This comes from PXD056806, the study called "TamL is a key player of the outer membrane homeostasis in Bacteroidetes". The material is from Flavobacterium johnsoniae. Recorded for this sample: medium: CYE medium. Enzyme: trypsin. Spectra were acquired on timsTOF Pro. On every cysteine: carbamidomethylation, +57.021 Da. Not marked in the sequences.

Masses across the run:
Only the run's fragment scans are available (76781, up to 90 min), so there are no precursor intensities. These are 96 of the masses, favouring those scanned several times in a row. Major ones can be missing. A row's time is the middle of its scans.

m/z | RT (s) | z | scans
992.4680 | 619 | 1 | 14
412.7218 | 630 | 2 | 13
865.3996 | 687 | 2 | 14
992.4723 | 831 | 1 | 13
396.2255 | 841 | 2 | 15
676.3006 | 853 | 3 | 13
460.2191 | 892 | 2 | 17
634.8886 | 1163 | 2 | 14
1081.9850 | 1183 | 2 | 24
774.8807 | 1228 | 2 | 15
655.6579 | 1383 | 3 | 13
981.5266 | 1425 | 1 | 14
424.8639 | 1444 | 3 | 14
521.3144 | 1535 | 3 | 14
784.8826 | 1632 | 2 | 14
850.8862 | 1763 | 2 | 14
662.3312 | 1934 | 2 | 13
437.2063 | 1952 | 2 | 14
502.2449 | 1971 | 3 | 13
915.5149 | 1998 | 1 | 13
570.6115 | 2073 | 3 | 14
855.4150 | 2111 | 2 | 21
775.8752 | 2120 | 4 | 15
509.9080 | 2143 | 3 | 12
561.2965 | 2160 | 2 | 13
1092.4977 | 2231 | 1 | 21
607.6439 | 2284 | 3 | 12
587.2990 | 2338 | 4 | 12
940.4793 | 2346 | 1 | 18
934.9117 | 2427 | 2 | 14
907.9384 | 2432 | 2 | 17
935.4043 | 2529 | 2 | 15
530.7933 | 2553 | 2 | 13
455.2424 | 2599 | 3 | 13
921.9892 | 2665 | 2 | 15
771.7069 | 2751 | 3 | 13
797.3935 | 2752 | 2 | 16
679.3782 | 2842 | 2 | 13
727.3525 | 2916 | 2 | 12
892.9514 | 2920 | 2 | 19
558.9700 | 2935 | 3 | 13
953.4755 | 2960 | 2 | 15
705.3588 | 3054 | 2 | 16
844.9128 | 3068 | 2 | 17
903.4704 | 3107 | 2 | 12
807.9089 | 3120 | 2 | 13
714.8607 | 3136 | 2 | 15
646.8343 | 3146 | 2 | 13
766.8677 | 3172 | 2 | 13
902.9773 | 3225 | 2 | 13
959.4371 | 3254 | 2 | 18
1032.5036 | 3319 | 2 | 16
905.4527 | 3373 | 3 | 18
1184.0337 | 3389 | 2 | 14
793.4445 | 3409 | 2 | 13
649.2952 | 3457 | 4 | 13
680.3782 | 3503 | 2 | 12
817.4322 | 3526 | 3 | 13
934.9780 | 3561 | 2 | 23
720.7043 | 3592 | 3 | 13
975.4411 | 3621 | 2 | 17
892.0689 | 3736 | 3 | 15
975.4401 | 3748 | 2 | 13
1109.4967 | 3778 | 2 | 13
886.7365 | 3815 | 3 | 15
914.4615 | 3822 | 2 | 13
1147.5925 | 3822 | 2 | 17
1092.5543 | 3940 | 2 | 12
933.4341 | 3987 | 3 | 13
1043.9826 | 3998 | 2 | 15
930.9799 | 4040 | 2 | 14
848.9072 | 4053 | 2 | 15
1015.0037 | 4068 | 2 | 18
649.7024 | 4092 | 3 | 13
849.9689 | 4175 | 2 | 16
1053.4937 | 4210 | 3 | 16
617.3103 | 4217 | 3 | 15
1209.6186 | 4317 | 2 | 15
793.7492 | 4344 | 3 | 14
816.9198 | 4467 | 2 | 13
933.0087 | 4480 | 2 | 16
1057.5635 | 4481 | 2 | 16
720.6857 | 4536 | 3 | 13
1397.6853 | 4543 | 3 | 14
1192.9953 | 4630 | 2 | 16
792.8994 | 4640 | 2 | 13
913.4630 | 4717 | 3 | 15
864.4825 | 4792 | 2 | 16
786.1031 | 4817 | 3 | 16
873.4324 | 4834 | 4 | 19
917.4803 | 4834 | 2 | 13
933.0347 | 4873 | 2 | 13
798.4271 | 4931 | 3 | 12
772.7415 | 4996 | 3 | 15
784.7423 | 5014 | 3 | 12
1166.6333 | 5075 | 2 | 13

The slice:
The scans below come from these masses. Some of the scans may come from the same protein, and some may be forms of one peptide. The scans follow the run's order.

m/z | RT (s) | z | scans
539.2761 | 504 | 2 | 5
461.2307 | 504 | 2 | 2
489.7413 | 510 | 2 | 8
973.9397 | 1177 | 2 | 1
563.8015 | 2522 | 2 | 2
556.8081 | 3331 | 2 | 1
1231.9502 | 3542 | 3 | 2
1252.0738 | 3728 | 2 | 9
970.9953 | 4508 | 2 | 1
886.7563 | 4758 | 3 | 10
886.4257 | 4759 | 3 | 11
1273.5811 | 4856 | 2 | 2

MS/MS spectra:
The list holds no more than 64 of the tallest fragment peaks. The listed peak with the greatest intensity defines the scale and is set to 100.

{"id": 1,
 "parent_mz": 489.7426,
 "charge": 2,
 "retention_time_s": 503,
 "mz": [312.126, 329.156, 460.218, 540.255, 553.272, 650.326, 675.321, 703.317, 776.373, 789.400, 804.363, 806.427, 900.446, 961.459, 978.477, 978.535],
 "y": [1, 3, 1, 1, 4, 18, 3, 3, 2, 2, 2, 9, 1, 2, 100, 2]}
Peak assignments: 978.477 prec, 650.326 y6, 806.427 y7, 553.272 y5, 675.321 a7, 703.317 b7, 329.156 b3, 804.363 b8, 789.400 y7-NH3, 776.373 a8, 540.255 b6, 312.126 b3-NH3
First choice: GDRPGGYTR
Assignment confidence: high
From: Large ribosomal subunit protein bL17 (rplQ, A5FN14)

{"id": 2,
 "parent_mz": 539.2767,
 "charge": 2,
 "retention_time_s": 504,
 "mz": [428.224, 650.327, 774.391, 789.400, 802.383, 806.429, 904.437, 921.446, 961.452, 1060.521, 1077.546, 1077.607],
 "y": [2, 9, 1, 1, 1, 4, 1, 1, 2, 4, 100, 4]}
Compared with scan 1, the neutral mass is about 99.07 Da heavier. Shared peaks include scan 1's y6 and y7. Shifted by that mass: that scan's b3 to 428.224 (b4 here), b7 to 802.383 (b8 here).
Peak assignments: 1077.546 prec, 650.327 y6, 806.429 y7, 428.224 b4, 961.452 y9-NH3, 904.437 y8-NH3, 802.383 b8, 789.400 y7-NH3, 921.446 y8, 774.391 a8
First choice: VGDRPGGYTR
Assignment confidence: fairly high
From: Large ribosomal subunit protein bL17 (rplQ, A5FN14)

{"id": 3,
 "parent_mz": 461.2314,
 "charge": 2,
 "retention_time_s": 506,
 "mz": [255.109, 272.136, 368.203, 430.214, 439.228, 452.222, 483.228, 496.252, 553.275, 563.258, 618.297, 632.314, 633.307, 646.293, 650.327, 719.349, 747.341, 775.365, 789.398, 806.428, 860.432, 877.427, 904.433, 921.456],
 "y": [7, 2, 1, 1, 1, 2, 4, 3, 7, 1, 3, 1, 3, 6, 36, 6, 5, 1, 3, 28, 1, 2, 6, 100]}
Compared with scan 1, this peptide measures about 57.02 Da lighter. Shared peaks include that scan's y5, y6 and y7. Shifted by that mass: that scan's b3 to 272.136 (b2 here), b6 to 483.228 (b5 here), b7 to 646.293 (b6 here), b8 to 747.341 (b7 here).
Peak assignments: 921.456 prec, 650.327 y6, 806.428 y7, 553.275 y5, 255.109 b2-NH3, 646.293 b6, 719.349 a7, 747.341 b7, 483.228 b5, 633.307 y6-NH3, 618.297 a6, 496.252 y4, 789.398 y7-NH3, 272.136 b2, 452.222 prec-H2O^2+, 632.314 y6-H2O, 368.203 internal-RPGG, 439.228 y3
First choice: DRPGGYTR
Assignment confidence: high
From: Large ribosomal subunit protein bL17 (rplQ, A5FN14)

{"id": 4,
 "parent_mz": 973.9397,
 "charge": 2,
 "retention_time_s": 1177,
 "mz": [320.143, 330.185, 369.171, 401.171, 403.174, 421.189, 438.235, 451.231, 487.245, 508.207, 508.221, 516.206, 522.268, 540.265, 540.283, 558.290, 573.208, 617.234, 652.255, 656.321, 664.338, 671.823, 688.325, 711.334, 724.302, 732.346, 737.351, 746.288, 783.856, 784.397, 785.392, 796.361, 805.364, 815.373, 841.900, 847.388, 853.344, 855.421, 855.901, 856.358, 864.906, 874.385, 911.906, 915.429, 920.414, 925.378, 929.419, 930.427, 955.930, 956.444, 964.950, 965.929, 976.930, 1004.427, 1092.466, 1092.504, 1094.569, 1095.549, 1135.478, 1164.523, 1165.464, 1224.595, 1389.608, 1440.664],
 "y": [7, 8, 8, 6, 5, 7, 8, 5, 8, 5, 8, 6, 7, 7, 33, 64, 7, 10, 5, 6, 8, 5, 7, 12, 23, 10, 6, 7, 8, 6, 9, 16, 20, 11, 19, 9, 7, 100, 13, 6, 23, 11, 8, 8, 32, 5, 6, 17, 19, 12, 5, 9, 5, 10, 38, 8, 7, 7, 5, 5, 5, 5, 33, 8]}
Peak assignments: 855.421 b9, 558.290 b6, 1092.466 y11, 1389.608 y14, 540.283 b6-H2O, 920.414 b19-H2O^2+, 864.906 b18^2+, 724.302 y7, 805.364 b17-H2O^2+, 855.901 b18-H2O^2+, 711.334 b15-H2O^2+, 487.245 b5, 508.221 y5, 369.171 b4-NH3, 1094.569 b12, 421.189 y4, 320.143 y3, 853.344 y8, 784.397 b8, 929.419 b19^2+, 964.950 prec-H2O^2+, 403.174 y4-H2O
First choice: KAEGTAPEAPAAESESTTEA
Assignment confidence: high
From: Large ribosomal subunit protein bL17 (rplQ, A5FN14)

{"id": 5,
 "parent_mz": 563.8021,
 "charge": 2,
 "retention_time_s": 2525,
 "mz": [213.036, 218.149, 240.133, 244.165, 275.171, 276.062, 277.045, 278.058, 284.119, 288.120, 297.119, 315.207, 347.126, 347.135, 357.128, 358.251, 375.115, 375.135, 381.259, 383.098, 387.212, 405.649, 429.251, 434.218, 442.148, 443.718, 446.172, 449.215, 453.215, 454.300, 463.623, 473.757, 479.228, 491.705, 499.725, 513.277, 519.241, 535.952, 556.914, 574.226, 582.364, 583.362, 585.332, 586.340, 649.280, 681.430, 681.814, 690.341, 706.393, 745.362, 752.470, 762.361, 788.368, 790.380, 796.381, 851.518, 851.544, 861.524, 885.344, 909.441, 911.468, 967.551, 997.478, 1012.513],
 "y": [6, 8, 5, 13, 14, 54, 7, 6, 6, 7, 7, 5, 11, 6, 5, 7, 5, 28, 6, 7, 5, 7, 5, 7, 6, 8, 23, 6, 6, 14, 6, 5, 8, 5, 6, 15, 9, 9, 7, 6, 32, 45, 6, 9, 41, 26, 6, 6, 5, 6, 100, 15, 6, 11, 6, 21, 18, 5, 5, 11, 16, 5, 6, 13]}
Peak assignments: 752.470 y8, 276.062 b2, 582.364 y6, 375.135 b3, 681.430 y7, 446.172 b4, 851.544 y9, 454.300 y4, 244.165 y2, 347.135 a3, 357.128 b3-H2O
First choice: CDVAVGAPLPK
Assignment confidence: high
From: Hypothetical lipoprotein (Fjoh_1339, A5FK94)

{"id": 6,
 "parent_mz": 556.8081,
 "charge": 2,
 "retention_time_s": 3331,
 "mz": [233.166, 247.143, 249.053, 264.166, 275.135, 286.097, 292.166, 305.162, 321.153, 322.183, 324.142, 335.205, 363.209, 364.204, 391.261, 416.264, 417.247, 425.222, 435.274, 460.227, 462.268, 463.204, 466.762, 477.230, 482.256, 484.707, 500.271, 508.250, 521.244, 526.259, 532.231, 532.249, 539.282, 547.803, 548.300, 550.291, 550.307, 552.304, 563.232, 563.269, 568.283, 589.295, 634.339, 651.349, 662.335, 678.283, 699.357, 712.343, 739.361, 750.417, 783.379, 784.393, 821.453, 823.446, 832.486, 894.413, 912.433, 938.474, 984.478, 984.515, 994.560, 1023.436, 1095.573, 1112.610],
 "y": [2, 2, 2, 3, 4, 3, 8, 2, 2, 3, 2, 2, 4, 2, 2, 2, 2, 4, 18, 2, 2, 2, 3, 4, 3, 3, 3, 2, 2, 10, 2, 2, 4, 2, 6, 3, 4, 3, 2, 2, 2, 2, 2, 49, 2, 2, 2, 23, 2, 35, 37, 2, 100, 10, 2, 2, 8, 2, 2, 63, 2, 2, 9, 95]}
Peak assignments: 821.453 y7, 1112.610 prec, 984.515 y8, 651.349 y5, 750.417 y6, 435.274 y3, 292.166 b2, 548.300 prec-NH3^2+, 363.209 b3, 275.135 b2-NH3, 550.291 y4, 264.166 a2, 322.183 y2, 547.803 prec-H2O^2+, 462.268 b4, 305.162 y2-NH3, 335.205 a3
First choice: KYAVTDLFR
Assignment confidence: high
From: Large ribosomal subunit protein bL17 (rplQ, A5FN14)

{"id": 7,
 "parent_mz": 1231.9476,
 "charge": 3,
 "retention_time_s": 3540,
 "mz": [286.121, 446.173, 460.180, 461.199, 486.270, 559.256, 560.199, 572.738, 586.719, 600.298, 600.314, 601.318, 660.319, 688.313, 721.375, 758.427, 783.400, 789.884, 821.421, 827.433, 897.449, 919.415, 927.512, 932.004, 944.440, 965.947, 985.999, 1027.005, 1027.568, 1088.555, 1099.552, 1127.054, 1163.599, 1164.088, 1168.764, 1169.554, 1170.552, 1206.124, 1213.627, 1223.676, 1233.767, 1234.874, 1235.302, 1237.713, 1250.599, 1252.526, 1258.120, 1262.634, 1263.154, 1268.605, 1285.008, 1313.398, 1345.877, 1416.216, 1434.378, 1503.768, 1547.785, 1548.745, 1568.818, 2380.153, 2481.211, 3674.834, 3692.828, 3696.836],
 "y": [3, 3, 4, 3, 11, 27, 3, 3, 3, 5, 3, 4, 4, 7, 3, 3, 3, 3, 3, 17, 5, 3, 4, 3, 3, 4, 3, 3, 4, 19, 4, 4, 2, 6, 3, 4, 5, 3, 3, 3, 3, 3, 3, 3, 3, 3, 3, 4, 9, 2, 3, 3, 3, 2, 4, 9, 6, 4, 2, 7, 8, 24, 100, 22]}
Peak assignments: 3692.828 prec, 559.256 b5, 827.433 y7, 486.270 y4, 1503.768 y28^2+, 2481.211 b24, 2380.153 b23, 897.449 b9, 1170.552 b12 13C, 460.180 b4, 1027.568 y9, 1262.634 y23^2+, 601.318 y5 13C, 1169.554 b12, 1099.552 y20^2+, 600.314 y5, 985.999 y18^2+, 1027.005 y19-NH3^2+, 721.375 y13^2+, 1163.599 y21^2+
First choice: CDIAVGAPLNSAPTQQVQTTQAQTGQTVQVNPNQK via the M+1 peak
Assignment confidence: medium
From: Hypothetical lipoprotein (Fjoh_1339, A5FK94), if the peptide is right

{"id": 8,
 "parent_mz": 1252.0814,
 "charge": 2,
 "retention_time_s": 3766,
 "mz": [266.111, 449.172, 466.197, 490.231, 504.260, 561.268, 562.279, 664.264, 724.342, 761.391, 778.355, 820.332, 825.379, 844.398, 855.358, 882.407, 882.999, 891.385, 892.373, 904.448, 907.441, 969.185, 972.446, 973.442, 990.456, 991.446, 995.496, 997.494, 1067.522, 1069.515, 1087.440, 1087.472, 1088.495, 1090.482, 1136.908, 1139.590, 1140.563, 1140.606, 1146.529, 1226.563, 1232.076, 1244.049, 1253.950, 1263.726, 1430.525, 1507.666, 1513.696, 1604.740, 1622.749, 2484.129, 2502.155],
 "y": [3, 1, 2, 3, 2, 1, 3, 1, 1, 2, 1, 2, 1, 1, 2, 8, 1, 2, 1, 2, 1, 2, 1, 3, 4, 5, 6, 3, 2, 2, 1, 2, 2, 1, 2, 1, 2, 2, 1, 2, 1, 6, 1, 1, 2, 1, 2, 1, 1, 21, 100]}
Peak assignments: nothing assigned
First choice: unknown
Several fragments fit a peptide of similar m/z: TNIFADDNVSSSNAALGTYASNNR/2 at m/z 1251.57, with 724.342 y6, 882.407 y8, 891.385 b8, 990.456 b9, 995.496 y9, 1507.666 b15

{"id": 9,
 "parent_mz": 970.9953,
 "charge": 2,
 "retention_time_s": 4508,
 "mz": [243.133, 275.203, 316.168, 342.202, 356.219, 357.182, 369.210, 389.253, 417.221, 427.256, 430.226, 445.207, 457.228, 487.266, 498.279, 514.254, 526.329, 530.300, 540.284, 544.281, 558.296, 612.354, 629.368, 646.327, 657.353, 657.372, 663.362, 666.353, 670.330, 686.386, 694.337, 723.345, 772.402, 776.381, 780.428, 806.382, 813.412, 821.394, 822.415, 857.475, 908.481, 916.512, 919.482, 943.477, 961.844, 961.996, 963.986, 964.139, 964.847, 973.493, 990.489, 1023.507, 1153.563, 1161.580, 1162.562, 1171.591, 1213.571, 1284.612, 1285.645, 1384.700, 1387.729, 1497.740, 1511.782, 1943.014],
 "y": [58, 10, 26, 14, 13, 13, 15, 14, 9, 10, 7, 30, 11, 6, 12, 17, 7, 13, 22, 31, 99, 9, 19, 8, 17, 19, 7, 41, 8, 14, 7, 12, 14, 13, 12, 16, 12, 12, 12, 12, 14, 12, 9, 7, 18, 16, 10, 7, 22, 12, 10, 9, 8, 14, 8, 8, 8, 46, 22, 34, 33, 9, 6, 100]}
Peak assignments: 558.296 b5, 1284.612 y11, 666.353 y6, 445.207 b4, 316.168 b3, 540.284 b5-H2O, 629.368 a6, 657.372 b6, 961.996 prec-H2O^2+, 772.402 b7, 389.253 y4, 908.481 y8, 342.202 internal-ELV, 356.219 internal-IEL, 530.300 a5, 813.412 y14^2+, 457.228 internal-ELVD, 275.203 y2, 1162.562 b10
First choice: AMIELVDFNELYNGGKK
Assignment confidence: high
From: Large ribosomal subunit protein bL17 (rplQ, A5FN14)

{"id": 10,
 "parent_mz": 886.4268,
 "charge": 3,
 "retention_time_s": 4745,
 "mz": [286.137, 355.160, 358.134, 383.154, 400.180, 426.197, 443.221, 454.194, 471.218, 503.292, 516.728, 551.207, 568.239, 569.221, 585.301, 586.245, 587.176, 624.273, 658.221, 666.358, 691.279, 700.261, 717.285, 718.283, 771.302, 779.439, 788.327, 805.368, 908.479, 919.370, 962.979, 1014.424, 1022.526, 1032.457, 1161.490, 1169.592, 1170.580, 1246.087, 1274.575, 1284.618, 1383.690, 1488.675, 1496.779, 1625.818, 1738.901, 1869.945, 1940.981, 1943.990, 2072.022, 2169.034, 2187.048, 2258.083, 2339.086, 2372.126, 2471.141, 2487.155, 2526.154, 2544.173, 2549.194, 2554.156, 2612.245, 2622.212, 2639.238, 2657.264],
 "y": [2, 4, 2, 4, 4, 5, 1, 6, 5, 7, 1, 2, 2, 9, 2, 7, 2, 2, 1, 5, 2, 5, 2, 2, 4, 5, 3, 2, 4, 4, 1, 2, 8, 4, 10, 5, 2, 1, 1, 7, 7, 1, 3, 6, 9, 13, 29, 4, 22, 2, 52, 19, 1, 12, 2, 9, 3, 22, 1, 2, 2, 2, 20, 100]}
Relative to scan 9, this peptide measures about 716.28 Da heavier. Shared peaks include that scan's y6, y8 and y11. Moved by the same mass: scan 9's b3 to 1032.457 (b10 here), b4 to 1161.490 (b11 here), b5 to 1274.575 (b12 here), b7 to 1488.675 (b14 here).
Peak assignments: 2657.264 prec, 2187.048 y19, 1940.981 y17, 2544.173 y23, 2072.022 y18, 2258.083 y20, 1869.945 y16, 2372.126 y21, 1161.490 b11, 1738.901 y15, 2487.155 y22, 569.221 b6-NH3, 1022.526 y9, 586.245 b6, 1284.618 y11, 1383.690 y12, 503.292 y5, 1625.818 y14, 454.194 b5-NH3, 471.218 b5, 700.261 b7-NH3, 779.439 y7, 1169.592 y10, 666.358 y6, 908.479 y8, 400.180 b4, 919.370 b9, 383.154 b4-NH3, 771.302 b8-NH3, 1032.457 b10, 2526.154 y23-H2O, 1496.779 y13, 788.327 b8, 286.137 b3, 585.301 y10^2+, 717.285 b7, 1014.424 b10-H2O, 358.134 internal-GDNA, 2169.034 y19-H2O, 568.239 b6-H2O, 1274.575 b12, 1488.675 b14
First choice: LGDNADMAMIELVDFNELYNGGKK
Assignment confidence: high
From: Large ribosomal subunit protein bL17 (rplQ, A5FN14)

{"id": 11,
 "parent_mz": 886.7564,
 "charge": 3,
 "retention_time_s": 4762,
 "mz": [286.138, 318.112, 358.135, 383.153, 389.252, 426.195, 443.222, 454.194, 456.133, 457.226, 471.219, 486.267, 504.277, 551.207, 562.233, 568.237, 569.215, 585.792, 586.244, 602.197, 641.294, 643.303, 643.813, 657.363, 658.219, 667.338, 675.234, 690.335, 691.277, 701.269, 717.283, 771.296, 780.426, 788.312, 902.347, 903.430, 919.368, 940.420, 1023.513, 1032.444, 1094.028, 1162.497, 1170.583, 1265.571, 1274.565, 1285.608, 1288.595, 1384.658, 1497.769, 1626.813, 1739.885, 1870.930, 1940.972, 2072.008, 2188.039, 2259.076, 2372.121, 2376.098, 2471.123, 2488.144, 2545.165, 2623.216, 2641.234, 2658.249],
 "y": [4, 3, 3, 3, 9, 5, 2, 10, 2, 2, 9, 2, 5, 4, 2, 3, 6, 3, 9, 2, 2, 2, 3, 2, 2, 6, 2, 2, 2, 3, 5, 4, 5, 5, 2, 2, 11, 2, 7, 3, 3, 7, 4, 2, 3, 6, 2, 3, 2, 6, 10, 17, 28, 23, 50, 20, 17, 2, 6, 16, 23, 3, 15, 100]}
Compared with scan 10, the neutral mass is about 0.99 Da heavier. The peaks in common include that scan's b3, b5, b6, b7, b8, b9, b10 and b12. Shifted by that mass: scan 10's y5 to 504.277, y6 to 667.338, y7 to 780.426, y9 to 1023.513, y10 to 1170.583.
Peak assignments: 2658.249 prec, 2188.039 y19, 2545.165 y23, 2259.076 y20, 1870.930 y16, 2488.144 y22, 919.368 b9, 454.194 b5-NH3, 1739.885 y15, 586.244 b6, 389.252 y4, 471.219 b5, 1023.513 y9, 569.215 b6-NH3, 1285.608 y11, 1626.813 y14, 667.338 y6, 2471.123 y22-NH3, 780.426 y7, 504.277 y5, 788.312 b8, 717.283 b7, 1170.583 y10, 286.138 b3, 771.296 b8-NH3, 1274.565 b12, 1032.444 b10, 358.135 internal-GDNA, 318.112 internal-ADM, 585.792 y10^2+, 568.237 b6-H2O, 383.153 b4-NH3, 1384.658 y12, 457.226 internal-ELVD, 1497.769 y13, 443.222 a5, 643.303 y11^2+, 902.347 b9-NH3
First choice: LGDNADMAMIELVDFNELYN[Deamidated]GGKK
Assignment confidence: high
From: Large ribosomal subunit protein bL17 (rplQ, A5FN14)

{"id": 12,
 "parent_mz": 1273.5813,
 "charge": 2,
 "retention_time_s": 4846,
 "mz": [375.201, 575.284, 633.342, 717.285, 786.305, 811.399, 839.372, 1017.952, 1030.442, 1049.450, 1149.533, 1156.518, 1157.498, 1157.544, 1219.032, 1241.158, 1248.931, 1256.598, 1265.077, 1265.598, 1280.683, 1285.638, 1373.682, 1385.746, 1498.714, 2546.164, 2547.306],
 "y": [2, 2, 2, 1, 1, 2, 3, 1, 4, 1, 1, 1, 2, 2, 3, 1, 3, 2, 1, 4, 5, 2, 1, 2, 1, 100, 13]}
Peak assignments: 2546.164 prec, 1030.442 b10-H2O, 1157.498 y10, 375.201 y4, 1256.598 y11, 1265.077 prec-NH3^2+, 717.285 b7, 1498.714 y13
First choice: LGDNADMAM[Oxidation]IELVDFN[Deamidated]ELYNGGK
Assignment confidence: very low
Could also be: LGDNADM[Oxidation]AMIELVDFN[Deamidated]ELYNGGK (very low); LGDNADMAM[Oxidation]IELVDFNELYN[Deamidated]GGK (very low)
The doubt is over which residue is modified.
From: Large ribosomal subunit protein bL17 (rplQ, A5FN14), if the peptide is right

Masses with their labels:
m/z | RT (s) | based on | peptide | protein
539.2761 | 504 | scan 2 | VGDRPGGYTR | rplQ
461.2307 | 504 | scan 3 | DRPGGYTR | rplQ
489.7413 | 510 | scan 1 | GDRPGGYTR | rplQ
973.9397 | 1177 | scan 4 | KAEGTAPEAPAAESESTTEA | rplQ
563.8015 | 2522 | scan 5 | CDVAVGAPLPK | Hypothetical lipoprotein (A5FK94)
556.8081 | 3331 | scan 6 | KYAVTDLFR | rplQ
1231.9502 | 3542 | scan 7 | CDIAVGAPLNSAPTQQVQTTQAQTGQTVQVNPNQK via the M+1 peak (uncertain) | Hypothetical lipoprotein (A5FK94), if the peptide is right
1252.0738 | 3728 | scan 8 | not assigned | -
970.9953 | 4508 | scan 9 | AMIELVDFNELYNGGKK | rplQ
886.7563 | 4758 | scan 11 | LGDNADMAMIELVDFNELYN[Deamidated]GGKK | rplQ
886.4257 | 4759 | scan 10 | LGDNADMAMIELVDFNELYNGGKK | rplQ
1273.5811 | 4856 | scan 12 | LGDNADMAM[Oxidation]IELVDFN[Deamidated]ELYNGGK (only a guess) | rplQ, if the peptide is right

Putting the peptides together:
- Scans 1, 2, 3, 4, 6, 9, 10 and 11: 7 peptides of Large ribosomal subunit protein bL17 (rplQ, A5FN14). These scans cover residues 73-81, 87-96, 104-127 and 142-161 of its 163 residues. Scan 12 may belong here too.